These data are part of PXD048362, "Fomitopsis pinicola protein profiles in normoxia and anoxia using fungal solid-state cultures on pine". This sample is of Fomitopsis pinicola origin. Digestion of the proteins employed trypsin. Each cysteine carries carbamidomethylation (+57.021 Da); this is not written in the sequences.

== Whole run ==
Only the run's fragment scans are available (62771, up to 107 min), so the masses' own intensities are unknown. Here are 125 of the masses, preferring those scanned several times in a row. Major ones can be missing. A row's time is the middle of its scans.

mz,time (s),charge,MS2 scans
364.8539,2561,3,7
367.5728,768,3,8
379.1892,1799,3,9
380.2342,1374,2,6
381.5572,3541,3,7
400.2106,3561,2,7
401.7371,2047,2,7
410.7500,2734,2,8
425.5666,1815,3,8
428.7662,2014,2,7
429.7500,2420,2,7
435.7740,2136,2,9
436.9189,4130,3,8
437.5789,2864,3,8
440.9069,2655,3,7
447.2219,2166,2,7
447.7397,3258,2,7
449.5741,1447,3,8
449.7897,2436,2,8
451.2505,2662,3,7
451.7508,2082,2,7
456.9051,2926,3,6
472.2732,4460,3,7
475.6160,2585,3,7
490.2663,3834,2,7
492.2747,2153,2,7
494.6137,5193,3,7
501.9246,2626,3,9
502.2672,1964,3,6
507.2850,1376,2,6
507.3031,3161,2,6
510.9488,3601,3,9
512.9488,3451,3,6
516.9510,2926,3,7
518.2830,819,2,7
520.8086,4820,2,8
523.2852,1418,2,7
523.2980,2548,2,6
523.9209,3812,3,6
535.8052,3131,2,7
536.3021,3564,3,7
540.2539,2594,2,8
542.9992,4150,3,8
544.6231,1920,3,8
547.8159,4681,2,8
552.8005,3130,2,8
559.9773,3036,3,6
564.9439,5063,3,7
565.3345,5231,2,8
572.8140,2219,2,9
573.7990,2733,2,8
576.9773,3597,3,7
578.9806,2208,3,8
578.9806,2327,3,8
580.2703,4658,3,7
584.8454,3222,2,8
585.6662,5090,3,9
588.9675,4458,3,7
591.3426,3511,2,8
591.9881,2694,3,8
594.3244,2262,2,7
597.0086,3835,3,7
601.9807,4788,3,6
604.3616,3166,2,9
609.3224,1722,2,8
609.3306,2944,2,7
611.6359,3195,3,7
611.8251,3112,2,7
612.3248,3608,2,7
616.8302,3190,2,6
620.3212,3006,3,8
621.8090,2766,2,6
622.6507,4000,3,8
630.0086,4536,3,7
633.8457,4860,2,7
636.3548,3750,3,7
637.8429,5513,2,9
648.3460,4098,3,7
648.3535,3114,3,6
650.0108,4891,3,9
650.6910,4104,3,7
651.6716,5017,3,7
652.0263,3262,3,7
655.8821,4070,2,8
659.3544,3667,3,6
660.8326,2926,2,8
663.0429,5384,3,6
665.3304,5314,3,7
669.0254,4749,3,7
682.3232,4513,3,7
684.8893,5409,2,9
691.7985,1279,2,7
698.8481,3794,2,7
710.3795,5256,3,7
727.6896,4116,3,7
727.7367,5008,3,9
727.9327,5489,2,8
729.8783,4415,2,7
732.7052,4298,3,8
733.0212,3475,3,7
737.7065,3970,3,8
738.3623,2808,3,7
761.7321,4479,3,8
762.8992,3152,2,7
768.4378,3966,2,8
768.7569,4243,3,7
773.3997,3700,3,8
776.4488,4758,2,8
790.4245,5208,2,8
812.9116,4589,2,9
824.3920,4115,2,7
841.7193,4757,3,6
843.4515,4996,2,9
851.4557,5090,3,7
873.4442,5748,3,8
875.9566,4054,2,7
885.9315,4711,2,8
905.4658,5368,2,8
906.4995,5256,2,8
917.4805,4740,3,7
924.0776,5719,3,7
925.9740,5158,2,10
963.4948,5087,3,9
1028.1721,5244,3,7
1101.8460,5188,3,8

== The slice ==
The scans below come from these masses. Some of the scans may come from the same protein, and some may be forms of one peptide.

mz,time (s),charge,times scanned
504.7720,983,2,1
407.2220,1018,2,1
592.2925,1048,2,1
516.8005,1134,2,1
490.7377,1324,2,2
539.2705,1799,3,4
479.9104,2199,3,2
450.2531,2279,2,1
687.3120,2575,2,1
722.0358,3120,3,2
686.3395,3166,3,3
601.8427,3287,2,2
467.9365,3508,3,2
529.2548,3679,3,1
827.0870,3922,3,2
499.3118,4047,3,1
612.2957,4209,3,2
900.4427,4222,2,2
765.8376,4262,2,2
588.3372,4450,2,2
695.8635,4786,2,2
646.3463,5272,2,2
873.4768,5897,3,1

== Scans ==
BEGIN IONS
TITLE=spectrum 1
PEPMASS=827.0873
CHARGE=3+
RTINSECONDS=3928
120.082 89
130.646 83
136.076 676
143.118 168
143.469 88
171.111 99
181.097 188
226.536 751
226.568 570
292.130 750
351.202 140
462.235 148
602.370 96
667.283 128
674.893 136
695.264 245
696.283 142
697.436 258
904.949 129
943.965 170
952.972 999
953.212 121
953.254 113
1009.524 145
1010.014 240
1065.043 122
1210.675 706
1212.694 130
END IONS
Likeliest peptide: AVYQIPTEDDHPTESVPLALQR (60%)
From: ubiquitinyl hydrolase 1 (FOMPIDRAFT_1021193, S8G7M1, Fomitopsis schrenkii), if the peptide is right
Annotated peaks: 952.972 (y17 2+), 292.130 (int. YQ), 1210.675 (y11), 136.076 (imm(Y)), 697.436 (y6), 695.264 (int. PTEDDH), 943.965 (y17-H2O 2+), 143.118 (a2), 462.235 (b4), 1009.524 (y18 2+), 1065.043 (y19-NH3 2+), 171.111 (b2)

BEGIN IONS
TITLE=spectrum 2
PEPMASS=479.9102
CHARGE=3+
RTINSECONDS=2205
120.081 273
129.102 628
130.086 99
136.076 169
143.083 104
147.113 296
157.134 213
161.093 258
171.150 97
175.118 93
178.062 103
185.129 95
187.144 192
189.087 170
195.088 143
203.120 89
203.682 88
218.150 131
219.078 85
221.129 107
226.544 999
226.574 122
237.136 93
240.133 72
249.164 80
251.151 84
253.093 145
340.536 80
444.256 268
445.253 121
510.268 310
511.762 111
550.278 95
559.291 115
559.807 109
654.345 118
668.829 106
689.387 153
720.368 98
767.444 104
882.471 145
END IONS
Likeliest peptide: TSMVHDLADHLAK (99%)
From: ubiquitinyl hydrolase 1 (FOMPIDRAFT_1021193, S8G7M1, Fomitopsis schrenkii)
Annotated peaks: 129.102 (y1-H2O), 510.268 (y9 2+), 147.113 (y1), 161.093 (a2), 189.087 (b2), 882.471 (y8), 218.150 (y2), 559.807 (y10 2+), 767.444 (y7), 130.086 (y1-NH3)

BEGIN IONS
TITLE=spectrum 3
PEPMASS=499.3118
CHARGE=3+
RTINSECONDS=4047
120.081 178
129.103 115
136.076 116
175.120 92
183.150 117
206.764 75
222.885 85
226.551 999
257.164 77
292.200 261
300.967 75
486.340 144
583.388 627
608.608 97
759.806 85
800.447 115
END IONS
Likeliest peptide: ATKELGLSIPLVVR (90%)
From: Succinate--CoA ligase [ADP-forming] subunit beta, mitochondrial (FOMPIDRAFT_1124906, S8E1R9, Fomitopsis schrenkii)
Annotated peaks: 583.388 (y5), 292.200 (y5 2+), 486.340 (y4), 800.447 (b8), 175.120 (y1), 257.164 (y2-NH3)

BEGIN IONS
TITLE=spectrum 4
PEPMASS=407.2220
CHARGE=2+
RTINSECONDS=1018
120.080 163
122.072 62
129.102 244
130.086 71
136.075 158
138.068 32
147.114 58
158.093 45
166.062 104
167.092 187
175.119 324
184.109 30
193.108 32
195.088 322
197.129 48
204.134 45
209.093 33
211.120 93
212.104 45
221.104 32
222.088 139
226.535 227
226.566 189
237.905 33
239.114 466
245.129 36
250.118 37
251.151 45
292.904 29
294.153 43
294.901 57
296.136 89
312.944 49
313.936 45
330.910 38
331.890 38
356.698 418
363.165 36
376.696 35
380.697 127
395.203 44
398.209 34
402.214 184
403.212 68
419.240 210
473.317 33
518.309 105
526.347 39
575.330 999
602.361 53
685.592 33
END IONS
Likeliest peptide: THGVPFR (99%)
From: ubiquitinyl hydrolase 1 (FOMPIDRAFT_1021193, S8G7M1, Fomitopsis schrenkii)
Annotated peaks: 575.330 (y5), 239.114 (b2), 356.698 (y6 2+), 175.119 (y1), 195.088 (int. HG), 419.240 (y3), 167.092 (int. HG-CO), 402.214 (y3-NH3), 120.080 (imm(F)), 518.309 (y4), 211.120 (a2), 296.136 (b3), 197.129 (int. VP), 158.093 (y1-NH3), 395.203 (b4), 245.129 (int. PF), 221.104 (b2-H2O)

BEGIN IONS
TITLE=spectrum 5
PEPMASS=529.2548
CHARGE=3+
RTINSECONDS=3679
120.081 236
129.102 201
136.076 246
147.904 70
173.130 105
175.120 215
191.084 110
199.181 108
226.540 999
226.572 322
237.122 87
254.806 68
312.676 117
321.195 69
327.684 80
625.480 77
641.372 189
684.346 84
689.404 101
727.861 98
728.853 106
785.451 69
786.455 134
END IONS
Likeliest peptide: none found

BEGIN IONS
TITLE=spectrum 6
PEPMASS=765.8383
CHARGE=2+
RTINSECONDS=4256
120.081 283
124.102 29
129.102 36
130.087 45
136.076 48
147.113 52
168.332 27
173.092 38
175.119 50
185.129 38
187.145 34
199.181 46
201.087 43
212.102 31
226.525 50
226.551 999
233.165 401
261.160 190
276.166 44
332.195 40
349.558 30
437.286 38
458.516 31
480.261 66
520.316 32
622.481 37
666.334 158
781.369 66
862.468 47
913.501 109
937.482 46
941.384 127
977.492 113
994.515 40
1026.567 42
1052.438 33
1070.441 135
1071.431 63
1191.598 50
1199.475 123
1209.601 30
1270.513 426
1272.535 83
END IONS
Likeliest peptide: FIAEECDWGFTR (99%)
From: ubiquitinyl hydrolase 1 (FOMPIDRAFT_1021193, S8G7M1, Fomitopsis schrenkii)
Annotated peaks: 1270.513 (y10), 233.165 (a2), 120.081 (imm(F)), 261.160 (b2), 666.334 (y5), 1070.441 (y8), 941.384 (y7), 1199.475 (y9), 781.369 (y6), 480.261 (y4), 175.119 (y1), 276.166 (y2), 201.087 (int. AE), 332.195 (b3), 185.129 (int. IA), 173.092 (int. AE-CO), 1052.438 (y8-H2O)

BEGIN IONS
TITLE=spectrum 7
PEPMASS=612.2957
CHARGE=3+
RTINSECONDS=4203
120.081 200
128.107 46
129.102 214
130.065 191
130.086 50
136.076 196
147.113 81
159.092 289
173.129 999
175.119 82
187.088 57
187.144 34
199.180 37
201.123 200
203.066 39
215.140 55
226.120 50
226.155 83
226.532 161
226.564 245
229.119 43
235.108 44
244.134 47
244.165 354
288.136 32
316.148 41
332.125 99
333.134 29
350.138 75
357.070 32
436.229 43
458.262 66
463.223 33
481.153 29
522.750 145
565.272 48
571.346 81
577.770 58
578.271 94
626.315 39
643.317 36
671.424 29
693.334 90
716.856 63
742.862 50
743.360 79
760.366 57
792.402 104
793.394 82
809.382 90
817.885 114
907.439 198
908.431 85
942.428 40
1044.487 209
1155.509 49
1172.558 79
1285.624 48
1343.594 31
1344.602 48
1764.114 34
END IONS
Likeliest peptide: SLDSFLQHDVQEFNR (99%)
From: ubiquitinyl hydrolase 1 (FOMPIDRAFT_1021193, S8G7M1, Fomitopsis schrenkii)
Annotated peaks: 173.129 (a2), 1044.487 (y8), 120.081 (imm(F)), 201.123 (b2), 907.439 (y7), 522.750 (y8 2+), 817.885 (y13 2+), 792.402 (y6), 332.125 (int. DSF-H2O), 578.271 (y9-NH3 2+), 809.382 (y13-NH3 2+), 693.334 (y5), 175.119 (y1), 1172.558 (y9), 350.138 (int. DSF), 716.856 (y11 2+), 577.770 (y9-H2O 2+), 760.366 (y12 2+), 1155.509 (y9-NH3), 565.272 (y4), 1285.624 (y10), 235.108 (int. SF), 436.229 (y3), 229.119 (int. LD), 316.148 (b3), 203.066 (int. DS), 643.317 (y10 2+), 463.223 (int. LDSF)

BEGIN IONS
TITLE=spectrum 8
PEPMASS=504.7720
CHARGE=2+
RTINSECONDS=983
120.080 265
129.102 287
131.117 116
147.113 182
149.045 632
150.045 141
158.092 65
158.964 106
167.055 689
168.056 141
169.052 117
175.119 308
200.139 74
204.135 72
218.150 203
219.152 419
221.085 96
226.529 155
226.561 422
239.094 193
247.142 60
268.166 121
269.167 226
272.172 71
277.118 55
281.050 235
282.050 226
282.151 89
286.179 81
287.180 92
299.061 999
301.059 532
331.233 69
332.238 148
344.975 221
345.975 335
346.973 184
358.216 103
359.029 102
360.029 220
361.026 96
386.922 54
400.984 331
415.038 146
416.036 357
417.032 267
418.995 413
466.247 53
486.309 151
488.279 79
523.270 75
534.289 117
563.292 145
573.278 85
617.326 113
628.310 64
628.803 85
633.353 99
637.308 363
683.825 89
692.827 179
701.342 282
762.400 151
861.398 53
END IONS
Likeliest peptide: VFEVSKDGK (90%)
From: ubiquitinyl hydrolase 1 (FOMPIDRAFT_1021193, S8G7M1, Fomitopsis schrenkii)
Annotated peaks: 219.152 (a2), 129.102 (y1-H2O), 120.080 (imm(F)), 147.113 (y1), 762.400 (y7), 534.289 (y5), 633.353 (y6), 204.135 (y2), 247.142 (b2)

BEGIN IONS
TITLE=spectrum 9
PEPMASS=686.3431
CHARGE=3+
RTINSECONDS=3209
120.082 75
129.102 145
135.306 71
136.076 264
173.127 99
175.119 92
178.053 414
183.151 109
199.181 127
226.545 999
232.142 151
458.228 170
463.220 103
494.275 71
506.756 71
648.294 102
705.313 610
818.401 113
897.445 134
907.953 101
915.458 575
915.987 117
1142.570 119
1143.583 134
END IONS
Likeliest peptide: EKDATQIEINPLGETADGR (90%)
From: Succinate--CoA ligase [ADP-forming] subunit beta, mitochondrial (FOMPIDRAFT_1124906, S8E1R9, Fomitopsis schrenkii)
Annotated peaks: 705.313 (y7), 915.458 (b8), 458.228 (b8 2+), 232.142 (y2), 897.445 (b8-H2O), 1143.583 (b10 M+1), 1142.570 (b10), 818.401 (y8), 648.294 (y6), 175.119 (y1)

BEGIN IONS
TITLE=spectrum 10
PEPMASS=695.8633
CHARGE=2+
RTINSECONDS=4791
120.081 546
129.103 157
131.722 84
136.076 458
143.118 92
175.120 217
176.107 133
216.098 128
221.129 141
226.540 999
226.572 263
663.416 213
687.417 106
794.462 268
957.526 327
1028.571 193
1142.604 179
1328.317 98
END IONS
Likeliest peptide: FTNAYMLVYIR (99%)
From: ubiquitinyl hydrolase 1 (FOMPIDRAFT_1021193, S8G7M1, Fomitopsis schrenkii)
Annotated peaks: 120.081 (imm(F)), 136.076 (imm(Y)), 957.526 (y7), 794.462 (y6), 175.120 (y1), 663.416 (y5), 1028.571 (y8), 1142.604 (y9), 221.129 (a2), 216.098 (int. TN)

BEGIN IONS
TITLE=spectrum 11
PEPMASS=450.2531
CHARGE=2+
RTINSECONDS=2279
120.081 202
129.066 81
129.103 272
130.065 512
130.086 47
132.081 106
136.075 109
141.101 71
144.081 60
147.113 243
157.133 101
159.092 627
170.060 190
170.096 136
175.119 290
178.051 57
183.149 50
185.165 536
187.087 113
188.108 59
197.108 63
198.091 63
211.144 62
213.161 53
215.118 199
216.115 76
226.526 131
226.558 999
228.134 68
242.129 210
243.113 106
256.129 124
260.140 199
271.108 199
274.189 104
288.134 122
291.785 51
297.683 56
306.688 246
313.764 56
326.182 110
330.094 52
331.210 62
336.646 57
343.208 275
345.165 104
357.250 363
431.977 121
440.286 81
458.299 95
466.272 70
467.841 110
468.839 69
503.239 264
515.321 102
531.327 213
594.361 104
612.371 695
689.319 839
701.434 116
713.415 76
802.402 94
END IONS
Likeliest peptide: WTPGTPLK (99%)
From: ubiquitinyl hydrolase 1 (FOMPIDRAFT_1021193, S8G7M1, Fomitopsis schrenkii)
Annotated peaks: 612.371 (y6), 159.092 (imm(W)), 357.250 (y3), 129.103 (y1-H2O), 306.688 (y6 2+), 147.113 (y1), 260.140 (a2), 256.129 (int. TPG), 288.134 (b2), 594.361 (y6-H2O), 515.321 (y5), 458.299 (y4), 440.286 (y4-H2O), 713.415 (y7), 297.683 (y6-H2O 2+), 130.086 (y1-NH3)
Looks chimeric with: VIWCPAR (2+), giving 175.119 (y1), 213.161 (b2), 343.208 (y3), 503.239 (y4), 689.319 (y5), 802.402 (y6)

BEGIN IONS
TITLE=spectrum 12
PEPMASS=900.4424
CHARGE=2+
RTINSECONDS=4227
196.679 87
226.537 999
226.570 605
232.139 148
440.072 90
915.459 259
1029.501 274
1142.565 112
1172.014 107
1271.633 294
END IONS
Likeliest peptide: DATQIEINPLGETADGR (90%)
From: Succinate--CoA ligase [ADP-forming] subunit beta, mitochondrial (FOMPIDRAFT_1124906, S8E1R9, Fomitopsis schrenkii)
Annotated peaks: 1271.633 (y12), 1029.501 (y10), 915.459 (y9), 232.139 (y2), 1142.565 (y11)

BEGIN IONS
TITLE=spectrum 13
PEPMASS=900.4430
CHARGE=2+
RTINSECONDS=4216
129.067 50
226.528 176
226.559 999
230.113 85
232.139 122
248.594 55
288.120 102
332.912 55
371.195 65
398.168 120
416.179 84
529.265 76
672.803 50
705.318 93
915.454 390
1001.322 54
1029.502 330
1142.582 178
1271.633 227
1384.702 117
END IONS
The same precursor as scan 12 and at about the same time. The peaks in common include that scan's y2, y9, y10, y11 and y12.
Likeliest peptide: DATQIEINPLGETADGR (99%)
From: Succinate--CoA ligase [ADP-forming] subunit beta, mitochondrial (FOMPIDRAFT_1124906, S8E1R9, Fomitopsis schrenkii)
Annotated peaks: 915.454 (y9), 1029.502 (y10), 1271.633 (y12), 1142.582 (y11), 232.139 (y2), 398.168 (b4-H2O), 1384.702 (y13), 288.120 (b3), 705.318 (y7), 230.113 (int. TQ), 416.179 (b4), 529.265 (b5), 371.195 (int. QIE)

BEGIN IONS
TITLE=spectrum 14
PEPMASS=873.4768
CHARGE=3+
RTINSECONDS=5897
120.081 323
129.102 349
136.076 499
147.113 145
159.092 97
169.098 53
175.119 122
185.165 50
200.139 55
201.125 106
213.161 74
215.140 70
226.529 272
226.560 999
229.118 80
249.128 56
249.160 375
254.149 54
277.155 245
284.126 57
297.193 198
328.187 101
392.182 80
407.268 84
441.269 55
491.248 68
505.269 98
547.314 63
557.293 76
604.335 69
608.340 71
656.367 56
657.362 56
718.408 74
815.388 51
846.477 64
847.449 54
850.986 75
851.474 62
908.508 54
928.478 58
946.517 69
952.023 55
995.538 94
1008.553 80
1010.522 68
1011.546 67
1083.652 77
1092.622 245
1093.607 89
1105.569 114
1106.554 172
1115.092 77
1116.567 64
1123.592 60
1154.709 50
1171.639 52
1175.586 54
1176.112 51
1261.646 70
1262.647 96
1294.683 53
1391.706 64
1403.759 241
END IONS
Likeliest peptide: LYLDVISDPAKPDVPSGSIMIFLK (90%)
From: ubiquitinyl hydrolase 1 (FOMPIDRAFT_1021193, S8G7M1, Fomitopsis schrenkii)
Annotated peaks: 136.076 (imm(Y)), 249.160 (a2), 129.102 (y1-H2O), 120.081 (imm(F)), 1092.622 (y10), 277.155 (b2), 1403.759 (y13), 297.193 (int. PAK), 147.113 (y1), 328.187 (int. LDV), 505.269 (b4), 407.268 (y3), 392.182 (int. YLD), 1115.092 (y21 2+), 608.340 (b11 2+), 604.335 (b5), 284.126 (int. DPA), 441.269 (int. LDVI), 847.449 (b16-NH3 2+), 1294.683 (b12-H2O), 1171.639 (y22 2+)

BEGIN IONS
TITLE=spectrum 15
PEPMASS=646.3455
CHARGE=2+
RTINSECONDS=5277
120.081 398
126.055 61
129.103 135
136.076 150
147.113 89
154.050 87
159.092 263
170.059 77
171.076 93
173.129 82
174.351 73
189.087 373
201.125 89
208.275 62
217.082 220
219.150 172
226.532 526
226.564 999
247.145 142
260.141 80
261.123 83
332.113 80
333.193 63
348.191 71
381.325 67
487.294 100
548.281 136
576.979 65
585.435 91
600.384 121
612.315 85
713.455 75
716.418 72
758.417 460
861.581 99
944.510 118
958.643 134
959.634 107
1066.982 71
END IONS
Likeliest peptide: VFTWPLTNWK (99%)
From: ubiquitinyl hydrolase 1 (FOMPIDRAFT_1021193, S8G7M1, Fomitopsis schrenkii)
Annotated peaks: 758.417 (y6), 120.081 (imm(F)), 159.092 (imm(W)), 219.150 (a2), 247.145 (b2), 548.281 (y4), 129.103 (y1-H2O), 944.510 (y7), 147.113 (y1), 612.315 (int. PLTNW), 348.191 (b3), 333.193 (y2)

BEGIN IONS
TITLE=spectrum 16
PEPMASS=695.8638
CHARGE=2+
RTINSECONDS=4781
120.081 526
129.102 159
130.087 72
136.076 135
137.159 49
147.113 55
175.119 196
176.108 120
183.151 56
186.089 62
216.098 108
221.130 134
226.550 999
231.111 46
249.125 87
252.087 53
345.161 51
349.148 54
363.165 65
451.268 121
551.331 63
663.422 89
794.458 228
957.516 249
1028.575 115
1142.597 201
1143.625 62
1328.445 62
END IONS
The same precursor as scan 10 and at about the same time. The peaks in common include scan 10's y1, y5, y6, y7, y8 and y9.
Likeliest peptide: FTNAYMLVYIR (99%)
From: ubiquitinyl hydrolase 1 (FOMPIDRAFT_1021193, S8G7M1, Fomitopsis schrenkii)
Annotated peaks: 120.081 (imm(F)), 957.516 (y7), 794.458 (y6), 1142.597 (y9), 175.119 (y1), 136.076 (imm(Y)), 221.130 (a2), 451.268 (y3), 1028.575 (y8), 216.098 (int. TN), 663.422 (y5), 249.125 (b2), 363.165 (b3), 186.089 (int. NA), 349.148 (int. NAY), 345.161 (b3-H2O), 231.111 (b2-H2O)

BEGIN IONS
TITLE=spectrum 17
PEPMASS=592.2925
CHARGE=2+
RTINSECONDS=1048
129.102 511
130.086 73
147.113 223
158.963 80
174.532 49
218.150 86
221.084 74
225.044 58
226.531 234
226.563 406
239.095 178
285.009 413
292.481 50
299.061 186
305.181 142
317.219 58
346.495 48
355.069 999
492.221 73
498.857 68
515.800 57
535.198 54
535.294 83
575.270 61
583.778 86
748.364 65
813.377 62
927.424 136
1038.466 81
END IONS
Likeliest peptide: KQNYDVMSAK (99%)
From: ubiquitinyl hydrolase 1 (FOMPIDRAFT_1021193, S8G7M1, Fomitopsis schrenkii)
Annotated peaks: 129.102 (y1-H2O), 147.113 (y1), 305.181 (y3), 927.424 (y8), 218.150 (y2), 583.778 (p-NH3 2+), 535.294 (y5), 1038.466 (y9-NH3), 130.086 (y1-NH3), 748.364 (b6), 813.377 (y7)

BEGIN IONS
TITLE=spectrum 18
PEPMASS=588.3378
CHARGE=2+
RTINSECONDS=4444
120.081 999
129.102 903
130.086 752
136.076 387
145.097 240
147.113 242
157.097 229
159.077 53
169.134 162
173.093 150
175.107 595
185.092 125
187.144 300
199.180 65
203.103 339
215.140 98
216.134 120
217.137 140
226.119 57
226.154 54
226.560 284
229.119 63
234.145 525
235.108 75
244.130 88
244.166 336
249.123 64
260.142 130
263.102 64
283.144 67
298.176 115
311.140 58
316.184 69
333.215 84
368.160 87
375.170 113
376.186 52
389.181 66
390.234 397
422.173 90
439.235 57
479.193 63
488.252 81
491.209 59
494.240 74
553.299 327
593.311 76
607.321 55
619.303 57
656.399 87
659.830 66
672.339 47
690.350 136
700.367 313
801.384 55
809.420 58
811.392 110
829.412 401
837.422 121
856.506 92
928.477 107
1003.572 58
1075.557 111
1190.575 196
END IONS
Likeliest peptide: TAFSILLADPK (99%)
From: Succinate--CoA ligase [ADP-forming] subunit beta, mitochondrial (FOMPIDRAFT_1124906, S8E1R9, Fomitopsis schrenkii)
Annotated peaks: 120.081 (imm(F)), 129.102 (y1-H2O), 130.086 (y1-NH3), 244.166 (y2), 147.113 (y1), 145.097 (a2), 173.093 (b2), 856.506 (y8), 656.399 (y6), 389.181 (b4-H2O), 226.154 (y2-H2O)
Looks chimeric with: TTIMKDFVEFYGVSK (3+), giving 203.103 (b2), 234.145 (y2), 333.215 (y3), 390.234 (y4), 553.299 (y5), 690.350 (b6), 700.367 (y6), 829.412 (y7), 837.422 (b7), 928.477 (y8), 1190.575 (y10)

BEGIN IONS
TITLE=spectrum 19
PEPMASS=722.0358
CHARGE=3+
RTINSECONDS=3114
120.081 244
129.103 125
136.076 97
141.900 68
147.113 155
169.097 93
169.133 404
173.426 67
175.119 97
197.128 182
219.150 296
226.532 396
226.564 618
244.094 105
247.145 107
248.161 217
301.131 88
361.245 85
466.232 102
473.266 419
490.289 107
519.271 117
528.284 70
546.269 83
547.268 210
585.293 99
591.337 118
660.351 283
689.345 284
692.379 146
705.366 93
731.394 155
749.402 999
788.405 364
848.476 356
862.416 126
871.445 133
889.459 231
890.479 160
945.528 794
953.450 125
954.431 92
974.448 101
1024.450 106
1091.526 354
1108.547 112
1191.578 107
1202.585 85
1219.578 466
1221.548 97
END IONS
Likeliest peptide: VFYHLQTSDQPVGTTELTK (99%)
From: ubiquitinyl hydrolase 1 (FOMPIDRAFT_1021193, S8G7M1, Fomitopsis schrenkii)
Annotated peaks: 749.402 (y7), 945.528 (y9), 1219.578 (b10), 473.266 (y9 2+), 169.133 (int. PV-CO), 788.405 (b6), 848.476 (y8), 1091.526 (b9), 219.150 (a2), 660.351 (b5), 120.081 (imm(F)), 889.459 (b7), 248.161 (y2), 547.268 (b4), 197.128 (int. PV), 731.394 (y7-H2O), 147.113 (y1), 692.379 (y6), 871.445 (b7-H2O), 129.103 (y1-H2O), 591.337 (y5), 519.271 (a4), 247.145 (b2), 490.289 (y4), 1191.578 (a10), 244.094 (int. DQ), 585.293 (int. PVGTTE), 136.076 (imm(Y)), 301.131 (int. YH), 361.245 (y3), 546.269 (b9 2+), 528.284 (y10-H2O 2+)

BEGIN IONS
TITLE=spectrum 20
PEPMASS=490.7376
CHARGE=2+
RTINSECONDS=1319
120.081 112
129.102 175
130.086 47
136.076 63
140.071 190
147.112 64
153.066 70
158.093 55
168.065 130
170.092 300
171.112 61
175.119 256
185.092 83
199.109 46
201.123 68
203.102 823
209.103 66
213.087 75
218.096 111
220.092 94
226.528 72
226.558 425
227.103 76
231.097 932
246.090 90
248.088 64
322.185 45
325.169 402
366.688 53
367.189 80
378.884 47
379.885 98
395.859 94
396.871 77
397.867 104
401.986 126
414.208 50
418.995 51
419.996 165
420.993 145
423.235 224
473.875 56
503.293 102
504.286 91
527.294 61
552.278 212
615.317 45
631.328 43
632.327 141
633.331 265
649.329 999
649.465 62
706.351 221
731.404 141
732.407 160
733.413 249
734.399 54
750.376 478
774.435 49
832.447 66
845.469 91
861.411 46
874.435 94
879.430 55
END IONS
Likeliest peptide: TETPETFR (99%)
From: NAD(P)-binding protein (DAEQUDRAFT_765402, A0A165QJR1, Daedalea quercina)
Annotated peaks: 649.329 (y5), 231.097 (b2), 203.102 (a2), 750.376 (y6), 325.169 (y5 2+), 175.119 (y1), 423.235 (y3), 552.278 (y4), 120.081 (imm(F)), 227.103 (int. PE), 213.087 (b2-H2O), 171.112 (int. TP-CO), 158.093 (y1-NH3), 366.688 (y6-H2O 2+), 861.411 (y7-H2O), 199.109 (int. TP), 322.185 (y2)

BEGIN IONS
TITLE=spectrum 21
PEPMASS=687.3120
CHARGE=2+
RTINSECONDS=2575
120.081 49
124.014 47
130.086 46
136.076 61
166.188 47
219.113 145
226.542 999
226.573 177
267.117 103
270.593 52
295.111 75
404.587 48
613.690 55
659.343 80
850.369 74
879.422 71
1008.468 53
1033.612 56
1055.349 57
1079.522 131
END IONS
Likeliest peptide: YMAEGYGLQDAR (90%)
From: ubiquitinyl hydrolase 1 (FOMPIDRAFT_1021193, S8G7M1, Fomitopsis schrenkii)
Annotated peaks: 1079.522 (y10), 267.117 (a2), 659.343 (y6), 295.111 (b2), 879.422 (y8), 136.076 (imm(Y)), 1008.468 (y9)

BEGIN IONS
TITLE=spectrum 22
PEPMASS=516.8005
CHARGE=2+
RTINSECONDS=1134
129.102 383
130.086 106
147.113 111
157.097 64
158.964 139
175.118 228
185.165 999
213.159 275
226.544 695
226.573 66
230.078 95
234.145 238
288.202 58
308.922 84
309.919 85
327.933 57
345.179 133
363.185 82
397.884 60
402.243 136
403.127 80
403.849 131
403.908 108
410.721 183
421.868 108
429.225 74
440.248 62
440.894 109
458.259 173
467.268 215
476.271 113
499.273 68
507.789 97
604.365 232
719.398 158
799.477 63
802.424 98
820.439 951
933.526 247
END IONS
Likeliest peptide: VLTDKLESK (99%)
From: ubiquitinyl hydrolase 1 (FOMPIDRAFT_1021193, S8G7M1, Fomitopsis schrenkii)
Annotated peaks: 185.165 (a2), 820.439 (y7), 129.102 (y1-H2O), 213.159 (b2), 933.526 (y8), 234.145 (y2), 604.365 (y5), 467.268 (y8 2+), 410.721 (y7 2+), 458.259 (y4-H2O), 719.398 (y6), 345.179 (y3-H2O), 476.271 (y4), 147.113 (y1), 130.086 (y1-NH3), 802.424 (y7-H2O), 507.789 (p-H2O 2+), 363.185 (y3)

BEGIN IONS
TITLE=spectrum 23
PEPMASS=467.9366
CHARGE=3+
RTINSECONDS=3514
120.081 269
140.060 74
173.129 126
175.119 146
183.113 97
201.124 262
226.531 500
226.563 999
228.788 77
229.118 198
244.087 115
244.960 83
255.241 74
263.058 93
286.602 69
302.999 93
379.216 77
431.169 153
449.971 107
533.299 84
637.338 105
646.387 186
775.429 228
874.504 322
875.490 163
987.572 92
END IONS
Likeliest peptide: LDVSIVELETKR (99%)
From: ubiquitinyl hydrolase 1 (FOMPIDRAFT_1021193, S8G7M1, Fomitopsis schrenkii)
Annotated peaks: 874.504 (y7), 201.124 (a2), 775.429 (y6), 229.118 (b2), 646.387 (y5), 175.119 (y1), 987.572 (y8), 533.299 (y4), 379.216 (y6-H2O 2+)

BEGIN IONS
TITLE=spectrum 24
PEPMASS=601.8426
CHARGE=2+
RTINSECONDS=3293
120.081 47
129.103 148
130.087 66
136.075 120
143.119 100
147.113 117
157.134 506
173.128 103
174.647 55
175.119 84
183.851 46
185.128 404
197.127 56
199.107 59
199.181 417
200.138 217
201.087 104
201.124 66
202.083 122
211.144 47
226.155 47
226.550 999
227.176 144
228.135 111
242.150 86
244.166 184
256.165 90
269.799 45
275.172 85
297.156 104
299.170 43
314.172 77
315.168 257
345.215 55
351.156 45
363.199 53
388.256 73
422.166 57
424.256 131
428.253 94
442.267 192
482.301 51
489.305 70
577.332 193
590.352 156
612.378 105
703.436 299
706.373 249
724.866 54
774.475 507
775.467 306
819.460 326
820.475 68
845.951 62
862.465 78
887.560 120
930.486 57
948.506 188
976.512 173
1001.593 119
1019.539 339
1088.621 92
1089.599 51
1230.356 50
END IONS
Likeliest peptide: LLNSYGIPTPK (99%)
From: Succinate--CoA ligase [ADP-forming] subunit beta, mitochondrial (FOMPIDRAFT_1124906, S8E1R9, Fomitopsis schrenkii)
Annotated peaks: 199.181 (a2), 315.168 (int. LNS), 442.267 (y4), 244.166 (y2), 976.512 (y9), 129.103 (y1-H2O), 227.176 (b2), 424.256 (y4-H2O), 136.075 (imm(Y)), 147.113 (y1), 612.378 (y6), 297.156 (int. LNS-H2O), 428.253 (b4), 862.465 (y8), 130.087 (y1-NH3), 422.166 (int. NSYG), 345.215 (y3), 1089.599 (y10), 226.155 (y2-H2O)
Looks chimeric with: ALAELETLSTR (2+), giving 175.119 (y1), 185.128 (b2), 256.165 (b3), 363.199 (y3), 577.332 (y5), 706.373 (y6), 819.460 (y7), 948.506 (y8), 1019.539 (y9)

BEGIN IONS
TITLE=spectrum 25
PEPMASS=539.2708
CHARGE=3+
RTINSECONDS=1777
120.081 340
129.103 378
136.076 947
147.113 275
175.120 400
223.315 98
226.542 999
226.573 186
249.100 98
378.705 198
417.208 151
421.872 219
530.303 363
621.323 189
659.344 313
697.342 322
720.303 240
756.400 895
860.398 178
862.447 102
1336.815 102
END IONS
Likeliest peptide: VAQHFNYPENQIR (90%)
From: ubiquitinyl hydrolase 1 (FOMPIDRAFT_1021193, S8G7M1, Fomitopsis schrenkii)
Annotated peaks: 136.076 (imm(Y)), 756.400 (y6), 175.120 (y1), 530.303 (y4), 120.081 (imm(F)), 697.342 (b6), 659.344 (y5), 378.705 (y6 2+), 860.398 (b7)

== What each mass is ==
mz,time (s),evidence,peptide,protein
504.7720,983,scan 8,VFEVSKDGK,ubiquitinyl hydrolase 1 (S8G7M1)
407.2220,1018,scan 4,THGVPFR,ubiquitinyl hydrolase 1 (S8G7M1)
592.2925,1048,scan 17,KQNYDVMSAK,ubiquitinyl hydrolase 1 (S8G7M1)
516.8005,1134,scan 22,VLTDKLESK,ubiquitinyl hydrolase 1 (S8G7M1)
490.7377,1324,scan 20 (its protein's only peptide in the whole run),TETPETFR,NAD(P)-binding protein (A0A165QJR1) (rests on one peptide)
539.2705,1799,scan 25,VAQHFNYPENQIR,ubiquitinyl hydrolase 1 (S8G7M1)
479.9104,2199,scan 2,TSMVHDLADHLAK,ubiquitinyl hydrolase 1 (S8G7M1)
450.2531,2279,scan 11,WTPGTPLK,ubiquitinyl hydrolase 1 (S8G7M1)
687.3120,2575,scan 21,YMAEGYGLQDAR,ubiquitinyl hydrolase 1 (S8G7M1)
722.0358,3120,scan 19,VFYHLQTSDQPVGTTELTK,ubiquitinyl hydrolase 1 (S8G7M1)
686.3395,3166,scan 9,EKDATQIEINPLGETADGR,"Succinate--CoA ligase [ADP-forming] subunit beta, mitochondrial (S8E1R9)"
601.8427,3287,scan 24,LLNSYGIPTPK,"Succinate--CoA ligase [ADP-forming] subunit beta, mitochondrial (S8E1R9)"
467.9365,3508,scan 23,LDVSIVELETKR,ubiquitinyl hydrolase 1 (S8G7M1)
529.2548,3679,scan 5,no label,-
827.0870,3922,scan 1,AVYQIPTEDDHPTESVPLALQR (uncertain),"ubiquitinyl hydrolase 1 (S8G7M1), if the peptide is right"
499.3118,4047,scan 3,ATKELGLSIPLVVR,"Succinate--CoA ligase [ADP-forming] subunit beta, mitochondrial (S8E1R9)"
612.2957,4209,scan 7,SLDSFLQHDVQEFNR,ubiquitinyl hydrolase 1 (S8G7M1)
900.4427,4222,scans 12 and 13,DATQIEINPLGETADGR,"Succinate--CoA ligase [ADP-forming] subunit beta, mitochondrial (S8E1R9)"
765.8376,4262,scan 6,FIAEECDWGFTR,ubiquitinyl hydrolase 1 (S8G7M1)
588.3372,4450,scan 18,TAFSILLADPK,"Succinate--CoA ligase [ADP-forming] subunit beta, mitochondrial (S8E1R9)"
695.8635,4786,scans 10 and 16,FTNAYMLVYIR,ubiquitinyl hydrolase 1 (S8G7M1)
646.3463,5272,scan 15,VFTWPLTNWK,ubiquitinyl hydrolase 1 (S8G7M1)
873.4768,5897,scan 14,LYLDVISDPAKPDVPSGSIMIFLK,ubiquitinyl hydrolase 1 (S8G7M1)

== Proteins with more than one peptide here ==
- Scans 2, 4, 6, 7, 8, 10, 11, 14, 15, 16, 17, 19, 21, 22, 23 and 25: 15 peptides of ubiquitinyl hydrolase 1 (FOMPIDRAFT_1021193, S8G7M1, Fomitopsis schrenkii). These scans cover residues 45-54, 134-145, 250-268, 274-297, 366-377, 509-519, 613-625, 669-692, 728-735, 824-833, 892-903, 927-939, 953-961 and 1012-1018 of its 1105 residues. Scan 1 may belong here too.
- Scans 3, 9, 12, 13, 18 and 24: 5 peptides of Succinate--CoA ligase [ADP-forming] subunit beta, mitochondrial (FOMPIDRAFT_1124906, S8E1R9, Fomitopsis schrenkii). These scans cover residues 33-43, 220-238, 330-340 and 365-378 of its 417 residues.